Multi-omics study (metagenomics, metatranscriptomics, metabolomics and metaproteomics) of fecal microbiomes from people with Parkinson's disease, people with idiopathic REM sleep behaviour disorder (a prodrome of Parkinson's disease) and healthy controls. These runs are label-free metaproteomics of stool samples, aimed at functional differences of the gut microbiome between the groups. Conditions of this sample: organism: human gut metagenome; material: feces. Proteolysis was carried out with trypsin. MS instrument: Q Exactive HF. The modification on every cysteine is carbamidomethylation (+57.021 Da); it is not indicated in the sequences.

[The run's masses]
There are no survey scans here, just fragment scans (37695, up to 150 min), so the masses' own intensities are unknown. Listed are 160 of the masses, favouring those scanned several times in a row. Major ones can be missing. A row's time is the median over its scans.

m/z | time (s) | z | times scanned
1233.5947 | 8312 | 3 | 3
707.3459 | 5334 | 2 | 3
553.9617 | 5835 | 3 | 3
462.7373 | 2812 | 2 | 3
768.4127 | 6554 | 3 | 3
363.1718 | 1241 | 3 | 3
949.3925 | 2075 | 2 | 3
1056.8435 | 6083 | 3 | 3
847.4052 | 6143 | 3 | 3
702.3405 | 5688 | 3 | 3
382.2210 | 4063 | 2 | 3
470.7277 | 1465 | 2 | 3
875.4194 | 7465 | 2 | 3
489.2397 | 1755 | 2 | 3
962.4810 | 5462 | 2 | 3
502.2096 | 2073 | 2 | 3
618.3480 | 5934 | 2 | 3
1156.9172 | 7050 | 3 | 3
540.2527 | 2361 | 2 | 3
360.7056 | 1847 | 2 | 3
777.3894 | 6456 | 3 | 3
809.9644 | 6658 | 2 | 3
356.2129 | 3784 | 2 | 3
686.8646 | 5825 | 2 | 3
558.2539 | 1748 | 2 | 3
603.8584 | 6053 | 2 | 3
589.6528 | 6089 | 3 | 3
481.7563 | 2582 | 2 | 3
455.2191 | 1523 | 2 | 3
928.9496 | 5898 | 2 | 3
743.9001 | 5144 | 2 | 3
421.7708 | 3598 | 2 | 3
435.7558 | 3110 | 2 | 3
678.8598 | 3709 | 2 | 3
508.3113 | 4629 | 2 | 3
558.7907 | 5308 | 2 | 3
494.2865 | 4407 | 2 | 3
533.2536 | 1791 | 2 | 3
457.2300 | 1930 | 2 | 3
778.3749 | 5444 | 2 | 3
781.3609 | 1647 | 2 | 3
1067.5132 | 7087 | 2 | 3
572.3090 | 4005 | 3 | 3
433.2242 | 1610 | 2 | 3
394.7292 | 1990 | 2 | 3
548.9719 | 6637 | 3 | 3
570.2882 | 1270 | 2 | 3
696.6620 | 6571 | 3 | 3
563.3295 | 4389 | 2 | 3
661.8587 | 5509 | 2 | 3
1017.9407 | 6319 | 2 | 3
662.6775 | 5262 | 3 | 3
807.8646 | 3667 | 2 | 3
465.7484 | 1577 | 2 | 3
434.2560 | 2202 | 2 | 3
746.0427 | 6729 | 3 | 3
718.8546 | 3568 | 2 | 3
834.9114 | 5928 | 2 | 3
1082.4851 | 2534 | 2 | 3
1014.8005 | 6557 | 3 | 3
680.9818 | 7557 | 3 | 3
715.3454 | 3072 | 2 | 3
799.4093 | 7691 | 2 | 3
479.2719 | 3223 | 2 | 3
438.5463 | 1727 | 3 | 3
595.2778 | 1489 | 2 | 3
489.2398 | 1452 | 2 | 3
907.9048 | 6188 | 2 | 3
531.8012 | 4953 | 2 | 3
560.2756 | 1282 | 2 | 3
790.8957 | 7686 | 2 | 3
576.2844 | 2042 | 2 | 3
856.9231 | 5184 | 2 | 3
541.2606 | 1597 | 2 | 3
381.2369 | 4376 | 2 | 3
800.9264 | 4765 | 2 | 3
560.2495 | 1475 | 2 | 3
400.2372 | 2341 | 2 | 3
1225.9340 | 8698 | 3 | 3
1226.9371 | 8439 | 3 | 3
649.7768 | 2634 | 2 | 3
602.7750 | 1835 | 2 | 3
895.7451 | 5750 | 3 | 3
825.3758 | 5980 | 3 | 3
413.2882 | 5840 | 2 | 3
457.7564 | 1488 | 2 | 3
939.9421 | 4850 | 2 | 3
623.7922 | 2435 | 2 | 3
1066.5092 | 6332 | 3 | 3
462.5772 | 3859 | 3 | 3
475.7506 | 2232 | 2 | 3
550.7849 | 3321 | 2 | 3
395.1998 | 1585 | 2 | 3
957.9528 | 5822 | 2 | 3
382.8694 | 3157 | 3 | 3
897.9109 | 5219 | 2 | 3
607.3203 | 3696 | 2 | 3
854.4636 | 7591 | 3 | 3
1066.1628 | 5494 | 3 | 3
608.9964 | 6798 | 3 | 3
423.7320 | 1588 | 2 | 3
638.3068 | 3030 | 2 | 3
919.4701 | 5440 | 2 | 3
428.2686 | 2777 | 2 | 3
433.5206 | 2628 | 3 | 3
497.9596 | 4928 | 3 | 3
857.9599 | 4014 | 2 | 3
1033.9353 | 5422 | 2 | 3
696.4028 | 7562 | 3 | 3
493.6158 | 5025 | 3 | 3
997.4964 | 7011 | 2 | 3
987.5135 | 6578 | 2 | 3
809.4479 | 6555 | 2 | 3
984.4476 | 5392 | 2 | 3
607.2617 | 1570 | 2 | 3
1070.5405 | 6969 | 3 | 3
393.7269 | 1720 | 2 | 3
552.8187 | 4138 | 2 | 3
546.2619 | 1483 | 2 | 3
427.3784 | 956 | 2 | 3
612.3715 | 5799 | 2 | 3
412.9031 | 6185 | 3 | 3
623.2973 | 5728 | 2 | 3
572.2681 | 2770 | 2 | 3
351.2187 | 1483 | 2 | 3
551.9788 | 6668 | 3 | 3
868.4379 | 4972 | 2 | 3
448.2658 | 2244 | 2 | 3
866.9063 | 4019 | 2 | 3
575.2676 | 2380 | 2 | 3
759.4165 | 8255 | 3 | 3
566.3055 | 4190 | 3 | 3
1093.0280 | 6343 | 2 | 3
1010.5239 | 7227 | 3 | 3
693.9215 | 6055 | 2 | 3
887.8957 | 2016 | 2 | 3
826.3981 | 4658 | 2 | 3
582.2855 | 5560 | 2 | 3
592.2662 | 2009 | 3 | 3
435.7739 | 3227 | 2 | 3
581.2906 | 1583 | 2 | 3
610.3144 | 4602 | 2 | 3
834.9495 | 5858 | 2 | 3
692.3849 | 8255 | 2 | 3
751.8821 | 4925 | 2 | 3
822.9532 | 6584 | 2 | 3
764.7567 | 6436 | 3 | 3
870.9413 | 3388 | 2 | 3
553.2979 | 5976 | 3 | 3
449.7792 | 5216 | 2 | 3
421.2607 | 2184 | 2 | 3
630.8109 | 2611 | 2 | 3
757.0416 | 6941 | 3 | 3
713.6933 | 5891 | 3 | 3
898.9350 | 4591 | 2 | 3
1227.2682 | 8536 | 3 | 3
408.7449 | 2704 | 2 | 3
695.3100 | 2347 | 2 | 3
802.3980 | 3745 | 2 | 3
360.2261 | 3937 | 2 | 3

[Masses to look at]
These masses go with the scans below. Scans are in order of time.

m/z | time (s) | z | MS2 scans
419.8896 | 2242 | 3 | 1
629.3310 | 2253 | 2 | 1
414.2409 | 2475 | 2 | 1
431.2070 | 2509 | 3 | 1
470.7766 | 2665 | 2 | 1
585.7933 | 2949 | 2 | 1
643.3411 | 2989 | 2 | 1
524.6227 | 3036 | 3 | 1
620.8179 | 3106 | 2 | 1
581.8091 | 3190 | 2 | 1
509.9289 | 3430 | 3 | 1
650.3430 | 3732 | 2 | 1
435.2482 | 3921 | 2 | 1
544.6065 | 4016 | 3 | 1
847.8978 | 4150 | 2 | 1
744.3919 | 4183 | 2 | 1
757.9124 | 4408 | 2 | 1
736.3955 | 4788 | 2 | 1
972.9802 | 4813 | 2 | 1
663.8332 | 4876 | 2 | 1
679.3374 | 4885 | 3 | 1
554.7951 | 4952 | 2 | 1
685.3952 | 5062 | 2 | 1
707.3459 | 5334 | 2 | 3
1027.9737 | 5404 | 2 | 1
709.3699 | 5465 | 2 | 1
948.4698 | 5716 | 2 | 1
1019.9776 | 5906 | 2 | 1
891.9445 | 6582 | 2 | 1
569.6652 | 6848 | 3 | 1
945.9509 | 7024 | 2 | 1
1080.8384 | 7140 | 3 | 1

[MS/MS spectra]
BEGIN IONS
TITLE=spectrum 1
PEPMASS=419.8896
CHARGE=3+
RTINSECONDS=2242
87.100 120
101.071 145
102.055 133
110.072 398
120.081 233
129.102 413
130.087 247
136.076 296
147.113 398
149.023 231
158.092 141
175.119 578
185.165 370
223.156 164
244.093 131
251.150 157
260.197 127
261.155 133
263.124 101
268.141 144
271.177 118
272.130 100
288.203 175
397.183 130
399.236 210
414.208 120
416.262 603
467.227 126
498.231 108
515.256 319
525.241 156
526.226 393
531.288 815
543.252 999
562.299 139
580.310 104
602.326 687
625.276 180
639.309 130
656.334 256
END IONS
Potential peptides:
- QREELADQIR [99%]
What each peak is: a1 101.07; Imm-E 102.06; y1-NH3 158.09; y1 175.12; int DQ 244.09; b4-H2O^2 263.12; b2-NH3 268.14; y2-NH3 271.18; b4^2 272.13; y2 288.20; b3-NH3 397.18; y3-NH3 399.24; b3 414.21; y3 416.26; a4 515.26; b4-H2O 525.24; b4-NH3 526.23; y4 531.29; b4 543.25; y5 602.33; b5-NH3 639.31; b5 656.33

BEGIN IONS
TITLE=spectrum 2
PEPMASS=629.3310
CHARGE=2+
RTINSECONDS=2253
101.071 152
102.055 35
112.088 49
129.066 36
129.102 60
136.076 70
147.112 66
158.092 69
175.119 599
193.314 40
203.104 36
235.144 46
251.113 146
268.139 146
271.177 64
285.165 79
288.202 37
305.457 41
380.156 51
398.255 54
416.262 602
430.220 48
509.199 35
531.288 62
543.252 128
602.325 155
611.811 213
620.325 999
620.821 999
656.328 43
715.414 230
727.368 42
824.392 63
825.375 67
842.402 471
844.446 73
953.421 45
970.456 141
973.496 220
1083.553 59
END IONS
The same neutral mass as scan 1, at another charge and at about the same time. Recurring here: that scan's b4, b5, y1, y2, y3, y4 and y5.
Potential peptides:
- QREELADQIR [99%]
What each peak is: a1 101.07; Imm-E 102.06; Imm-R-NH3 112.09; y1-NH3 158.09; y1 175.12; b2-NH3 268.14; y2-NH3 271.18; b2 285.17; y2 288.20; y3 416.26; y4 531.29; b4 543.25; y5 602.33; precursor-H2O^2 620.33; precursor-NH3^2 620.82; b5 656.33; y6 715.41; b6 727.37; b7-H2O 824.39; b7-NH3 825.38; b7 842.40; y7 844.45; b8-NH3 953.42; b8 970.46; y8 973.50; b9 1083.55

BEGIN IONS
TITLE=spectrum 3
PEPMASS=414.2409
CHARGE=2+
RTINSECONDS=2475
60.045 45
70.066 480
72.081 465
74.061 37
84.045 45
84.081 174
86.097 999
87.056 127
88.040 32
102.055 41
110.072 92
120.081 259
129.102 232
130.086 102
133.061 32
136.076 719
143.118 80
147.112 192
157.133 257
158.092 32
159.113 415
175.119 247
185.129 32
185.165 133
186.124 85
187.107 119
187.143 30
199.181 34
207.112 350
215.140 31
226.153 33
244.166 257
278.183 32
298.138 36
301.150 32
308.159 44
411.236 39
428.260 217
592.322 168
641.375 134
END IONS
Potential peptides:
- SVNVPGVR [50%]
What each peak is: a1 60.05; Imm-P 70.07; Imm-V 72.08; Imm-N 87.06; y1-NH3 158.09; a2 159.11; y1 175.12; b2 187.11; b3 301.15; y4-NH3 411.24; y4 428.26; y6 641.38

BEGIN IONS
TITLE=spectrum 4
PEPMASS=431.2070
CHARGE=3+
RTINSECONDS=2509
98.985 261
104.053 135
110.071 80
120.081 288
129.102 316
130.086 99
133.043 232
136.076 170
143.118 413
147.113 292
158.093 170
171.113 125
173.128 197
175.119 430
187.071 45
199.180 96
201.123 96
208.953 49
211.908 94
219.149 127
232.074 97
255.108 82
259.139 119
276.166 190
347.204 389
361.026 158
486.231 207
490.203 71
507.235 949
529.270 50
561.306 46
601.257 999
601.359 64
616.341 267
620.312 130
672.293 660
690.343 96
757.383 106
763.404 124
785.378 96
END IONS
Potential peptides:
- DRVDDALCATR [99%]
What each peak is: Imm-C(cam) 133.04; y1-NH3 158.09; y1 175.12; int DA 187.07; int CA 232.07; b2-NH3 255.11; y2-NH3 259.14; y2 276.17; y3 347.20; b4 486.23; y4-NH3 490.20; y4 507.24; b5 601.26; y5 620.31; b6 672.29; a7 757.38; b7 785.38

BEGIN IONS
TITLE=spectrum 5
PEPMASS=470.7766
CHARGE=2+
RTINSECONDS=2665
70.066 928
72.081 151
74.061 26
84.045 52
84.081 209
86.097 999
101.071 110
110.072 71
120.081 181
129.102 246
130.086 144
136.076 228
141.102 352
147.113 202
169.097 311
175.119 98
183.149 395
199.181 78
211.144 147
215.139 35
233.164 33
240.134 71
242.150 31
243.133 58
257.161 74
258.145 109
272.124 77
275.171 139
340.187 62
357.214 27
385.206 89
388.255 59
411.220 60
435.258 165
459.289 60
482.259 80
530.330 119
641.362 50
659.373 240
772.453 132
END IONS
Potential peptides:
- APIEAALQK [99%]
What each peak is: Imm-P 70.07; Imm-E-H2O 84.05; Imm-K-NH3 84.08; Imm-L/I 86.10; Imm-Q 101.07; y1-H2O 129.10; y1-NH3 130.09; a2 141.10; y1 147.11; b2 169.10; int PI-CO 183.15; int PI 211.14; int IE-CO 215.14; int LQ 242.15; int IE 243.13; y2-H2O 257.16; y2-NH3 258.15; int EAA 272.12; y2 275.17; int PIE 340.19; int IEAA 385.21; y3 388.26; b4 411.22; y8^2 435.26; y4 459.29; b5 482.26; y5 530.33; y6-H2O 641.36; y6 659.37; y7 772.45

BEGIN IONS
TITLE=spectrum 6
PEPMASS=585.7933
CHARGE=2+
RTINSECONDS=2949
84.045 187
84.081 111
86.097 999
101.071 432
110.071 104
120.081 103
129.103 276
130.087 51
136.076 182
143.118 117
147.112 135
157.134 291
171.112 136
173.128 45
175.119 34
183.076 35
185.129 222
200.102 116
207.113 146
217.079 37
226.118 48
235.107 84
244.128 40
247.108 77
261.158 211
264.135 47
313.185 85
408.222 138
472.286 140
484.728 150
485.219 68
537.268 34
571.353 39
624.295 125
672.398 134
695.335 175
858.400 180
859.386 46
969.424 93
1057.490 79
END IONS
Potential peptides:
- IAQYASEFNK [99%]
What each peak is: Imm-E-H2O 84.05; Imm-K-NH3 84.08; Imm-L/I 86.10; Imm-Q 101.07; Imm-F 120.08; y1-H2O 129.10; y1-NH3 130.09; Imm-Y 136.08; y1 147.11; a2 157.13; b2 185.13; int AQ 200.10; int YA-CO 207.11; int SE 217.08; int YA 235.11; y2-NH3 244.13; y2 261.16; b3 313.19; y3 408.22; y8-H2O^2 484.73; y8-NH3^2 485.22; y4 537.27; y5 624.30; y6 695.34; y7 858.40; y8-NH3 969.42; y9 1057.49

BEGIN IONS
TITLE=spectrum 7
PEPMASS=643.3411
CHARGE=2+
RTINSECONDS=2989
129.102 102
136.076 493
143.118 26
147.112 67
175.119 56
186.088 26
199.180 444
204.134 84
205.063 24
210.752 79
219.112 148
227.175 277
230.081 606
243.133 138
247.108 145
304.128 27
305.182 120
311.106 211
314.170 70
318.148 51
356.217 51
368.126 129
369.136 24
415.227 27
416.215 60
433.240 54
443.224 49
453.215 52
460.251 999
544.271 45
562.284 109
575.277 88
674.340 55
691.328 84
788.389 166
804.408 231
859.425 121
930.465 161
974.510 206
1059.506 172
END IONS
Potential peptides:
- ILEAANVDPSTR [99%]
What each peak is: y1 175.12; int AN 186.09; a2 199.18; b2 227.18; int LE 243.13; int LEA 314.17; b3 356.22; y4-NH3 443.22; y4 460.25; y5 575.28; y6 674.34; y7 788.39; y8 859.43; y9 930.47; y10 1059.51

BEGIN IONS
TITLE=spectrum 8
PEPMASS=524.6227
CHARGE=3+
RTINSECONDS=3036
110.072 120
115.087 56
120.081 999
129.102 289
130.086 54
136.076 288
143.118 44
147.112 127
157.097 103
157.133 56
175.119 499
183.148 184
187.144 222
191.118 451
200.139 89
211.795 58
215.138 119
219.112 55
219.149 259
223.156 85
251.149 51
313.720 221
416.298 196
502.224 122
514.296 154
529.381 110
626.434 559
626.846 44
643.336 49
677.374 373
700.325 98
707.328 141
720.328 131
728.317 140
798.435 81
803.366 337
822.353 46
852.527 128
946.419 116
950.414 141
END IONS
Potential peptides:
- AFTERDPEPIIKR [99%]
What each peak is: Imm-F 120.08; y1 175.12; a2 191.12; y3-NH3^2 200.14; b2 219.11; y5^2 313.72; y3 416.30; int TERD 502.22; y4 529.38; y5 626.43; y10^2 626.85; y11^2 677.37; b6 720.33; y7 852.53; b8 946.42

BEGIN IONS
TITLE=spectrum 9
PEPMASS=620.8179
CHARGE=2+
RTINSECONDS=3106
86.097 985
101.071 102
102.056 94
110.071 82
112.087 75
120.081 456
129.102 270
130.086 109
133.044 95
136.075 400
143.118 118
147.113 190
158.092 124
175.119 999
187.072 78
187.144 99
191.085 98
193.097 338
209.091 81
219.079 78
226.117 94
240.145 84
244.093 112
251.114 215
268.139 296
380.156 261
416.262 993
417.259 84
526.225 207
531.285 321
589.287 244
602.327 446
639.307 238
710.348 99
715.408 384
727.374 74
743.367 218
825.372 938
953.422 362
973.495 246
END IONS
Relative to scan 1, the neutral mass is about 17.03 Da lighter. The peaks in common include scan 1's y1, y3, y4 and y5. Shifted by that mass: scan 1's b4 to 526.23, b5 to 639.31.
Potential peptides:
- (pyro)-QREELADQIR [99%]
What each peak is: Imm-L/I 86.10; Imm-Q 101.07; Imm-E 102.06; Imm-R-NH3 112.09; y1-NH3 158.09; y1 175.12; int AD 187.07; a2 240.15; int DQ 244.09; b2-NH3 251.11; b2 268.14; b3-NH3 380.16; y3 416.26; b4 526.23; y4 531.29; y5 602.33; b5 639.31; b6 710.35; y6 715.41; b7 825.37; b8 953.42; y8 973.50

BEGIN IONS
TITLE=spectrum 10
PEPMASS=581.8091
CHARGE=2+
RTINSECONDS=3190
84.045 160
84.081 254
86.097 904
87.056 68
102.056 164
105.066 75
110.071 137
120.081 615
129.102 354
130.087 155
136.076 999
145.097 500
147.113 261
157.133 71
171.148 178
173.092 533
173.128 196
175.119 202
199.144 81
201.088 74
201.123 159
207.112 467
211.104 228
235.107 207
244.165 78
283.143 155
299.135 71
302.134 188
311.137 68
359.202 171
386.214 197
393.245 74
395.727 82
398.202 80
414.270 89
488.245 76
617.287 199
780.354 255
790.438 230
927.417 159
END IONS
Potential peptides:
- TAEAPSNVFVK [99%]
What each peak is: Imm-E-H2O 84.05; Imm-K-NH3 84.08; Imm-N 87.06; Imm-E 102.06; Imm-F 120.08; y1-H2O 129.10; y1-NH3 130.09; a2 145.10; y1 147.11; b2 173.09; int PSN 299.14; b3 302.13; y3 393.25; y7^2 395.73; int PSNV 398.20; y7 790.44

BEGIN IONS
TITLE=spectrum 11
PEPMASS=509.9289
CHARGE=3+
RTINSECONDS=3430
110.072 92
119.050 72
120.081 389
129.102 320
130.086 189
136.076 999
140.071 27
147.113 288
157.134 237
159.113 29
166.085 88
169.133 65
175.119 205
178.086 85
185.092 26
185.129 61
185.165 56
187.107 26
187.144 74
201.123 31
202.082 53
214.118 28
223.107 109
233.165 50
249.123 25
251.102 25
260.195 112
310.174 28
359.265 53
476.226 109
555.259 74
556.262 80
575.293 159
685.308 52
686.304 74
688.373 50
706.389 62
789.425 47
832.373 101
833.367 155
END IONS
Potential peptides:
- YSSNTDKEMIVLK [90%]
What each peak is: y1-H2O 129.10; y1-NH3 130.09; Imm-Y 136.08; y1 147.11; a2 223.11; b2 251.10; y2 260.20; y3 359.27

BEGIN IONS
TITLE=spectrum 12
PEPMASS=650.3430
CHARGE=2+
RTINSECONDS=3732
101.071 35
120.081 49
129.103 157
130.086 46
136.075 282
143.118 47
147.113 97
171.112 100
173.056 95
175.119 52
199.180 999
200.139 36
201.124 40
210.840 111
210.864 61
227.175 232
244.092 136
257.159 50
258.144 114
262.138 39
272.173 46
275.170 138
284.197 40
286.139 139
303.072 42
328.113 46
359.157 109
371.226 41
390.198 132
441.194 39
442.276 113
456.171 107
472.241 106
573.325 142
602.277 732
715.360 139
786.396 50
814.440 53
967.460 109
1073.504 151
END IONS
Potential peptides:
- LIGSDVLPDDQK [99%]
What each peak is: Imm-Q 101.07; y1-H2O 129.10; y1-NH3 130.09; int IG-CO 143.12; y1 147.11; int IG 171.11; a2 199.18; b2 227.18; int DQ 244.09; y2-H2O 257.16; y2-NH3 258.14; y2 275.17; b3 284.20; int PDD 328.11; int GSDV 359.16; b4 371.23; y3 390.20; int LPDD 441.19; int PDDQ 456.17; y5 602.28; y6 715.36; y10 1073.50

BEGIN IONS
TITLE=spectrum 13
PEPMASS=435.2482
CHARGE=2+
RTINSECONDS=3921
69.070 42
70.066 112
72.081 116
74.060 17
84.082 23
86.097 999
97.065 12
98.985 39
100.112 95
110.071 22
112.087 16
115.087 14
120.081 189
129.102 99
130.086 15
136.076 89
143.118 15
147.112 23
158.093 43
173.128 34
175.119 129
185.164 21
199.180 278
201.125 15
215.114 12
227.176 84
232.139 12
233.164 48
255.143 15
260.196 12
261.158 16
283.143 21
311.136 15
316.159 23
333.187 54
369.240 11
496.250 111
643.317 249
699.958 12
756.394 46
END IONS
Potential peptides:
- ILFYTGR [95%]
What each peak is: Imm-T 74.06; Imm-L/I 86.10; Imm-R-NH3 112.09; Imm-F 120.08; Imm-Y 136.08; y1-NH3 158.09; y1 175.12; a2 199.18; y2-NH3 215.11; b2 227.18; y2 232.14; int LF-CO 233.16; int LF 261.16; int FY-CO 283.14; int FY 311.14; y3-NH3 316.16; y3 333.19; y4 496.25; y5 643.32; y6 756.39

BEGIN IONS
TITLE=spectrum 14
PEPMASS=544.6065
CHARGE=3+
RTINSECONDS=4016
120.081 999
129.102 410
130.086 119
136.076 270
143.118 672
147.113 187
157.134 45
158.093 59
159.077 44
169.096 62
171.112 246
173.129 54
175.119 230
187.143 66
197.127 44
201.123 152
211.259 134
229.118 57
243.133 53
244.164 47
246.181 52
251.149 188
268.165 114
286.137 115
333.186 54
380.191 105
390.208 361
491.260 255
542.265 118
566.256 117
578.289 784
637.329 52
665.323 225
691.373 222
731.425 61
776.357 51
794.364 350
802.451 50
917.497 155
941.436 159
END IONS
Potential peptides:
- LHEEGVEFLSTGGTR [99%]
What each peak is: Imm-F 120.08; y1-NH3 158.09; int TG 159.08; int LS-CO 173.13; y1 175.12; int LS 201.12; int VE 229.12; b2 251.15; int EGV 286.14; y3 333.19; b3 380.19; y4 390.21; y5 491.26; b5 566.26; y6 578.29; a6 637.33; b6 665.32; y7 691.37; b7-H2O 776.36; b7 794.36; b8 941.44

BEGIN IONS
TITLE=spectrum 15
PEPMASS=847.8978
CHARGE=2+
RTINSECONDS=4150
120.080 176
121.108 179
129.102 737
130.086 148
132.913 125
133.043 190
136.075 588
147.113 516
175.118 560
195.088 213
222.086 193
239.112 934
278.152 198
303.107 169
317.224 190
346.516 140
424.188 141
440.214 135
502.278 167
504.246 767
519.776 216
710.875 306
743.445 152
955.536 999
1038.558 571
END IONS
Potential peptides: no reliable match

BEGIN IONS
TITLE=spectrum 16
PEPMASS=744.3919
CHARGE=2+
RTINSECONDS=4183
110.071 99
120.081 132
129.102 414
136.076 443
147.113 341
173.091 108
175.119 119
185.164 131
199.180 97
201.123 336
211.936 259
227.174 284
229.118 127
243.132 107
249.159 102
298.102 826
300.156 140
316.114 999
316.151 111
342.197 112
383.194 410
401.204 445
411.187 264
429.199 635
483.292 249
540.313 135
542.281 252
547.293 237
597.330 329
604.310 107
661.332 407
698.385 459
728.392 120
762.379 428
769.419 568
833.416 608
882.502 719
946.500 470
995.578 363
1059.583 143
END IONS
Potential peptides:
- EADIILATGGPGM(ox)VK [99%]
What each peak is: y1-H2O 129.10; y1 147.11; a2 173.09; int II-CO 199.18; int DI-CO 201.12; int II 227.17; int DI 229.12; b3-H2O 298.10; int ADI 300.16; b3 316.11; a4 401.20; b4-H2O 411.19; b4 429.20; y5-CH4SO 483.29; y6-CH4SO 540.31; b5 542.28; y5 547.29; y7-CH4SO 597.33; y6 604.31; y7 661.33; y8-CH4SO 698.39; y8 762.38; y9-CH4SO 769.42; y9 833.42; y10-CH4SO 882.50; y10 946.50; y11 1059.58

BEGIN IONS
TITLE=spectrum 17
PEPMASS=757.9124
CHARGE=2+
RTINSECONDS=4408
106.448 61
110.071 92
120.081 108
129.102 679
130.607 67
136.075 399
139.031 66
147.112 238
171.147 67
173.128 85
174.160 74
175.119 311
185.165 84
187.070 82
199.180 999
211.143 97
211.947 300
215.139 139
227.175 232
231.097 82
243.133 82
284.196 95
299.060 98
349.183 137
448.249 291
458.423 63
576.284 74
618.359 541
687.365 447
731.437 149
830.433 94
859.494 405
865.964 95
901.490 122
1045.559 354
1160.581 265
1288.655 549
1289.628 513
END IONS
Potential peptides:
- LIGADGEQLGIVSSR [99%]
What each peak is: y1 175.12; int AD 187.07; a2 199.18; b2 227.18; b3 284.20; y3 349.18; y4 448.25; y6 618.36; y7 731.44; y8 859.49; y10 1045.56; y11 1160.58; y13 1288.66

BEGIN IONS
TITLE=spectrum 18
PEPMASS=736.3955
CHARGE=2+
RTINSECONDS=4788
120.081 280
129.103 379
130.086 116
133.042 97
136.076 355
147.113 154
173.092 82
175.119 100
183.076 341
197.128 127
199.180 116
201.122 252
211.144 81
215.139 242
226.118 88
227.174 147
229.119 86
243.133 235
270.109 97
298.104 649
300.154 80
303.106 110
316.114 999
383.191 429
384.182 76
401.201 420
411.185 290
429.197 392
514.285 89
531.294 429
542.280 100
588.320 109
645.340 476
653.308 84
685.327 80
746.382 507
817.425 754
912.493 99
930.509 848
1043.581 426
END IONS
Relative to scan 16, this peptide measures about 15.99 Da lighter. Shared peaks include that scan's b3, b4, b5 and y1. Moved by the same mass: that scan's y5 to 531.29, y6 to 588.32, y7 to 645.34, y8 to 746.38, y9 to 817.43.
Potential peptides:
- EADIILATGGPGMVK [99%]
What each peak is: y1-H2O 129.10; y1-NH3 130.09; y1 147.11; a2 173.09; b2-H2O 183.08; int II-CO 199.18; int DI-CO 201.12; int II 227.17; int DI 229.12; b3-H2O 298.10; int ADI 300.15; b3 316.11; a4 401.20; b4-H2O 411.19; b4 429.20; a5 514.29; y5 531.29; b5 542.28; y6 588.32; y7 645.34; y8 746.38; y9 817.43; y10-H2O 912.49; y10 930.51; y11 1043.58

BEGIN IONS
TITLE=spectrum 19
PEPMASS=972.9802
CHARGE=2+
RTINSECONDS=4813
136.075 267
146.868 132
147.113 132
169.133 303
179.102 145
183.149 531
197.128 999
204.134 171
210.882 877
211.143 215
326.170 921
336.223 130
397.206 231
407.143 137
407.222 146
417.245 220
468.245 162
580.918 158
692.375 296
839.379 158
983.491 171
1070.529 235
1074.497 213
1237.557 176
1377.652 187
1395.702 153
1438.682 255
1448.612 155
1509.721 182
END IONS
Potential peptides:
- VPIDAASGYSYQFQNVGK via the M+1 peak [90%]
What each peak is: Imm-Y 136.08; y1 147.11; a2 169.13; int PI-CO 183.15; b2 197.13; y2 204.13; int PI 211.14; int PID 326.17; int PIDA 397.21; b4-H2O 407.22; y4 417.25; int PIDAA 468.25; y6 692.38; y8 983.49; y9 1070.53; y12 1377.65; b14-H2O 1509.72

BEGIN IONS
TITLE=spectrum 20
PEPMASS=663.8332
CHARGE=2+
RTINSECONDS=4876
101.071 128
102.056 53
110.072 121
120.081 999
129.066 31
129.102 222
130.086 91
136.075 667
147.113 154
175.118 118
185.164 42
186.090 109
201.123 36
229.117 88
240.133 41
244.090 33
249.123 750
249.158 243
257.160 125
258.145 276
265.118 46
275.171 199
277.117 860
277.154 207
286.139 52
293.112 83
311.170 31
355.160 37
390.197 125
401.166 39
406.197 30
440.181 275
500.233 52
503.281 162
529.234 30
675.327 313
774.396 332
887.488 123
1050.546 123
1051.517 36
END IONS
Potential peptides:
- FEYLVGDLDQK [99%]
What each peak is: Imm-Q 101.07; Imm-E 102.06; Imm-F 120.08; y1-H2O 129.10; y1-NH3 130.09; Imm-Y 136.08; y1 147.11; int DL-CO 201.12; int DL 229.12; int DQ 244.09; a2 249.12; int YL-CO 249.16; y2-H2O 257.16; y2-NH3 258.15; int EY-CO 265.12; y2 275.17; b2 277.12; int YL 277.15; int GDL 286.14; int EY 293.11; y3 390.20; int GDLD 401.17; int EYL 406.20; b3 440.18; y4 503.28; y6 675.33; y7 774.40; y8 887.49; y9 1050.55

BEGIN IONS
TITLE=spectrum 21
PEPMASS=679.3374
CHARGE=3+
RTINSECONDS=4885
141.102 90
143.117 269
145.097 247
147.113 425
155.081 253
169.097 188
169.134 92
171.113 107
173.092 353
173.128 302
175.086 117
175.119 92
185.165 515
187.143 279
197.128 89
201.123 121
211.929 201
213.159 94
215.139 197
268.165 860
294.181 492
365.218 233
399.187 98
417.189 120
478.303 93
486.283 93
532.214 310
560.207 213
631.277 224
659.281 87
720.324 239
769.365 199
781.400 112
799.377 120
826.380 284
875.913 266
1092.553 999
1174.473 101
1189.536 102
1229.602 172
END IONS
Potential peptides:
- ATLVDGSYHPVDSSELAFK [99%]
What each peak is: a2 145.10; y1 147.11; b2-H2O 155.08; int PV-CO 169.13; b2 173.09; int LV-CO 185.17; int TL-CO 187.14; int PV 197.13; int LV 213.16; int TL 215.14; b3-H2O 268.17; y2 294.18; y3 365.22; int PVDS 399.19; y4 478.30; y7 781.40; y15^2 826.38; y16^2 875.91; y10 1092.55; y11 1229.60

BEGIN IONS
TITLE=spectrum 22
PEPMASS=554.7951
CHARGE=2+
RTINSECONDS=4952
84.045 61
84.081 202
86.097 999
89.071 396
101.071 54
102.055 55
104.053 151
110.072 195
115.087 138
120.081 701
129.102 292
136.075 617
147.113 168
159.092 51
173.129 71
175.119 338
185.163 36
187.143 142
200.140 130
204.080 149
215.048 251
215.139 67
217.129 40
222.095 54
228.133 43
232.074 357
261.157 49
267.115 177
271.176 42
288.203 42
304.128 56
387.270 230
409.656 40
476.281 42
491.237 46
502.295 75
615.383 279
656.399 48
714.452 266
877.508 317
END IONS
Potential peptides:
- ACYVLDVIR [99%]
What each peak is: Imm-L/I 86.10; Imm-Y 136.08; y1 175.12; a2 204.08; b2 232.07; y2-NH3 271.18; y2 288.20; y3 387.27; y4 502.30; y5 615.38; y6 714.45; y7 877.51

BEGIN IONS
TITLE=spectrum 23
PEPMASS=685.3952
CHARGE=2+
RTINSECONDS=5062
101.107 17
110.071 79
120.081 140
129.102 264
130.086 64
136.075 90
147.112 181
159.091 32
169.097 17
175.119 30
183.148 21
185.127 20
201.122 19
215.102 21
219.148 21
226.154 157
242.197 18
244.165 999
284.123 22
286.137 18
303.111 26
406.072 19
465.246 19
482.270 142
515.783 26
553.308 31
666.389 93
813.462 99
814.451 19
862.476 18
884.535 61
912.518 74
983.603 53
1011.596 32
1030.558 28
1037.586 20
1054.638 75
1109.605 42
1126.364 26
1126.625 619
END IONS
Potential peptides:
- RIPDAIFVVDPK [99%]
What each peak is: Imm-K 101.11; Imm-F 120.08; y1-H2O 129.10; y1-NH3 130.09; y1 147.11; int AI 185.13; int VD 215.10; y2-H2O 226.15; a2 242.20; y2 244.17; int PDA 284.12; b4-NH3 465.25; b4 482.27; b5 553.31; b6 666.39; b7 813.46; a8 884.54; b8 912.52; a9 983.60; b9 1011.60; b10-NH3 1109.61; b10 1126.63

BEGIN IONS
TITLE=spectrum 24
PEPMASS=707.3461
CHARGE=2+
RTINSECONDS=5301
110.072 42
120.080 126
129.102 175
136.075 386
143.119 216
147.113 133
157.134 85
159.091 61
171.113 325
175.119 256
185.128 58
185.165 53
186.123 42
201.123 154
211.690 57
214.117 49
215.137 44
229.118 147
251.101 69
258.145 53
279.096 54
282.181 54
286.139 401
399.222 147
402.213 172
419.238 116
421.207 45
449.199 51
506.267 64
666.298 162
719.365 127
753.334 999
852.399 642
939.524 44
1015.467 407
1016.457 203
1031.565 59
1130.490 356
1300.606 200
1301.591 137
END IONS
Potential peptides:
- IGLDYVSCSPFR [75%]
- LGLDYVSCSPFR [20%]
The sequence fits with Ile and with Leu.
What each peak is under the best match: Imm-F 120.08; Imm-Y 136.08; a2 143.12; b2 171.11; y1 175.12; int LD-CO 201.12; int LD 229.12; int DY-CO 251.10; int DY 279.10; int GLD 286.14; b4 399.22; y3-NH3 402.21; y3 419.24; int GLDY 449.20; y4 506.27; y5 666.30; y6 753.33; y7 852.40; y8 1015.47; y9 1130.49; y11 1300.61

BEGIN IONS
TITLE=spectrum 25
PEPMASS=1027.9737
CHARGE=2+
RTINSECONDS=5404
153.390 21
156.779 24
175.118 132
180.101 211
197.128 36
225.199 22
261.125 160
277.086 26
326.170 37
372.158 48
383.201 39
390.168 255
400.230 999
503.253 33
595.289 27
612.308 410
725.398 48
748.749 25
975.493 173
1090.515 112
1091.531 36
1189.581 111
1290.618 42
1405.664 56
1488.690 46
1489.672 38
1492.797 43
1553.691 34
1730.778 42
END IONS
Potential peptides:
- IM(ox)ELM(ox)DTVDSYIPDPQR [99%]
What each peak is: y1 175.12; b2-CH4SO 197.13; b2 261.13; int M(ox)E 277.09; b3-CH4SO 326.17; b3-H2O 372.16; y3-NH3 383.20; b3 390.17; y3 400.23; b4 503.25; y10^2 595.29; y5 612.31; y6 725.40; y8 975.49; y9 1090.52; y10 1189.58; y11 1290.62; y12 1405.66; y13-CH4SO 1488.69

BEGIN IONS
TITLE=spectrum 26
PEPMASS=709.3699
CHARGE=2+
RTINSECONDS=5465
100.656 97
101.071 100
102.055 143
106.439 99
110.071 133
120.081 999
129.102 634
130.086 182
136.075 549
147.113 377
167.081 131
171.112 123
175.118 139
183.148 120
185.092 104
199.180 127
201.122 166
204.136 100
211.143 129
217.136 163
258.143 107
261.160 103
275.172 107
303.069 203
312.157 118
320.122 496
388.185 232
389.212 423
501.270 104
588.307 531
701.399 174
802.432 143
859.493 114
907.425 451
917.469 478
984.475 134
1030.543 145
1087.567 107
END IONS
Potential peptides:
- (pyro)-QYIIDTIAQGGQK [99%]
What each peak is: Imm-Q 101.07; y1-H2O 129.10; y1-NH3 130.09; Imm-Y 136.08; y1 147.11; y2-NH3 258.14; y2 275.17; b3 388.19; y4 389.21; b4 501.27; y6 588.31; y7 701.40; y8 802.43; y9 917.47; y10 1030.54

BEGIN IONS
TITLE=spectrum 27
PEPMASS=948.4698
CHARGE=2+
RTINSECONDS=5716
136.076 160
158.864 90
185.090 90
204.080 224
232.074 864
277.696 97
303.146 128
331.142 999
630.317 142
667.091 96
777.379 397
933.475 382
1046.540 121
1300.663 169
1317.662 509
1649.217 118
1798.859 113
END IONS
Potential peptides:
- CAVFTPSSIGVFGNNTPK [90%]
What each peak is: int PS 185.09; a2 204.08; b2 232.07; a3 303.15; b3 331.14; y6 630.32; y7 777.38; y9 933.48; y13-NH3 1300.66; y13 1317.66

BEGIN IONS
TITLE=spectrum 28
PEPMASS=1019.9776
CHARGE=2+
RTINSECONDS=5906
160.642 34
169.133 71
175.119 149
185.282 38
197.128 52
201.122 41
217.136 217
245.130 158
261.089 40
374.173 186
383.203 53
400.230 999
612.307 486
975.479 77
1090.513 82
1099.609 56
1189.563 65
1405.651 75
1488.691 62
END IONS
Relative to scan 25, the neutral mass is about 15.99 Da lighter. Shared peaks include scan 25's y1, y3, y5, y8, y9 and y12. Moved by the same mass: scan 25's b2 to 245.13, b3 to 374.17.
Potential peptides:
- IMELM(ox)DTVDSYIPDPQR [99%]
What each peak is: y1 175.12; int TV 201.12; a2 217.14; b2 245.13; int ME 261.09; b3 374.17; y3-NH3 383.20; y3 400.23; y5 612.31; y8 975.48; y9 1090.51; y12 1405.65; y13-CH4SO 1488.69

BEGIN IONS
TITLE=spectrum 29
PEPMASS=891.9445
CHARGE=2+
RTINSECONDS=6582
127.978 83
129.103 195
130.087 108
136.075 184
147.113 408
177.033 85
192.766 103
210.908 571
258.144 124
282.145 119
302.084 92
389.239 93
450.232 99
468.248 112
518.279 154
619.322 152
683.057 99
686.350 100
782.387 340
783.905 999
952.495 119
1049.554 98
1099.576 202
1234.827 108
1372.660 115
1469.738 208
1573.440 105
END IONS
Potential peptides:
- DTPPSSVFAVYTELEK [99%]
What each peak is: y1-H2O 129.10; y1-NH3 130.09; Imm-Y 136.08; y1 147.11; y2-H2O 258.14; int PPS 282.15; y3 389.24; y8-NH3^2 468.25; y4 518.28; y5 619.32; y6 782.39; y14^2 783.91; y8 952.50; y9 1099.58; y13 1469.74

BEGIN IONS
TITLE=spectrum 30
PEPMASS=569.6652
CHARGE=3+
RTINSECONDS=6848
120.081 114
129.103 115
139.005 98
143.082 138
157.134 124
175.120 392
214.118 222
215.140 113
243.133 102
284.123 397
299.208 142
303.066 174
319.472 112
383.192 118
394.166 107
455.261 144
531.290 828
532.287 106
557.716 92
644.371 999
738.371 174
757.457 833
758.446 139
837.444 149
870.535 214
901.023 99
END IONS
Potential peptides:
- AAALQPGEVLLLENLR [99%]
What each peak is: b2 143.08; y1 175.12; b3 214.12; int LE-CO 215.14; int LE 243.13; int PGE 284.12; int PGEV 383.19; b5 455.26; y4 531.29; y5 644.37; b8 738.37; y6 757.46; b9 837.44; y7 870.54

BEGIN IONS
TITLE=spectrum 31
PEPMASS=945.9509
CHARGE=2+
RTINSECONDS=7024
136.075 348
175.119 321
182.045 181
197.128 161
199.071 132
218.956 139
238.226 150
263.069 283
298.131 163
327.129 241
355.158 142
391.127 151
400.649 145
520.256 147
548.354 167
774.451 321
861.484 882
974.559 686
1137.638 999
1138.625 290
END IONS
Potential peptides:
- DM(ox)QDTFYLSPEFLLR [99%]
What each peak is: Imm-Y 136.08; y1 175.12; b2-CH4SO 199.07; b2 263.07; b3-CH4SO 327.13; b3 391.13; y4 548.35; y6 774.45; y7 861.48; y8 974.56; y9 1137.64

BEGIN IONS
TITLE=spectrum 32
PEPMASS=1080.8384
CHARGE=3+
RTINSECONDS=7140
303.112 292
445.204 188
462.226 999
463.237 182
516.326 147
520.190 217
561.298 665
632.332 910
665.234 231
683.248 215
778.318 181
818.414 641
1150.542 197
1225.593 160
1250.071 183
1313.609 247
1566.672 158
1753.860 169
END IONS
Potential peptides:
- TTSDDYITNEVTAITNTSYANFWAVNNSK [90%]
What each peak is: y4-NH3 445.20; y4 462.23; b5 520.19; y5 561.30; y6 632.33; b6-H2O 665.23; b6 683.25; b7-H2O 778.32; y7 818.41; y10 1150.54; y11 1313.61

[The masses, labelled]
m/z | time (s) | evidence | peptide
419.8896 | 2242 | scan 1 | QREELADQIR
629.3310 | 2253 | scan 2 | QREELADQIR
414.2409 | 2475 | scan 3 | SVNVPGVR (uncertain)
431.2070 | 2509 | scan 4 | DRVDDALCATR
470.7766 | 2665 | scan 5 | APIEAALQK
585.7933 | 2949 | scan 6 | IAQYASEFNK
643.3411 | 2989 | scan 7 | ILEAANVDPSTR
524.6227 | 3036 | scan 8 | AFTERDPEPIIKR
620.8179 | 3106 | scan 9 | (pyro)-QREELADQIR
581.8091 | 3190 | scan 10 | TAEAPSNVFVK
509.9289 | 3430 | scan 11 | YSSNTDKEMIVLK
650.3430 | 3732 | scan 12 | LIGSDVLPDDQK
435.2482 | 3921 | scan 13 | ILFYTGR
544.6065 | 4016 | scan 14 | LHEEGVEFLSTGGTR
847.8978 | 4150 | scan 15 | unlabelled
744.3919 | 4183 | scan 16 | EADIILATGGPGM(ox)VK
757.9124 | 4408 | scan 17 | LIGADGEQLGIVSSR
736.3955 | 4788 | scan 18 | EADIILATGGPGMVK
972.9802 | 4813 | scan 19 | VPIDAASGYSYQFQNVGK via the M+1 peak
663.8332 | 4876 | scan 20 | FEYLVGDLDQK
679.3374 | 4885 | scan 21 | ATLVDGSYHPVDSSELAFK
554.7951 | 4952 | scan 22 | ACYVLDVIR
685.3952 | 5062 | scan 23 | RIPDAIFVVDPK
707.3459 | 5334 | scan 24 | IGLDYVSCSPFR (I or L uncertain)
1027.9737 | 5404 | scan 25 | IM(ox)ELM(ox)DTVDSYIPDPQR
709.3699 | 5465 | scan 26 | (pyro)-QYIIDTIAQGGQK
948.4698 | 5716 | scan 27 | CAVFTPSSIGVFGNNTPK
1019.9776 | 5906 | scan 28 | IMELM(ox)DTVDSYIPDPQR
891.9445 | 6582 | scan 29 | DTPPSSVFAVYTELEK
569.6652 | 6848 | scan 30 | AAALQPGEVLLLENLR
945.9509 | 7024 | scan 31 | DM(ox)QDTFYLSPEFLLR
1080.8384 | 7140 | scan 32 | TTSDDYITNEVTAITNTSYANFWAVNNSK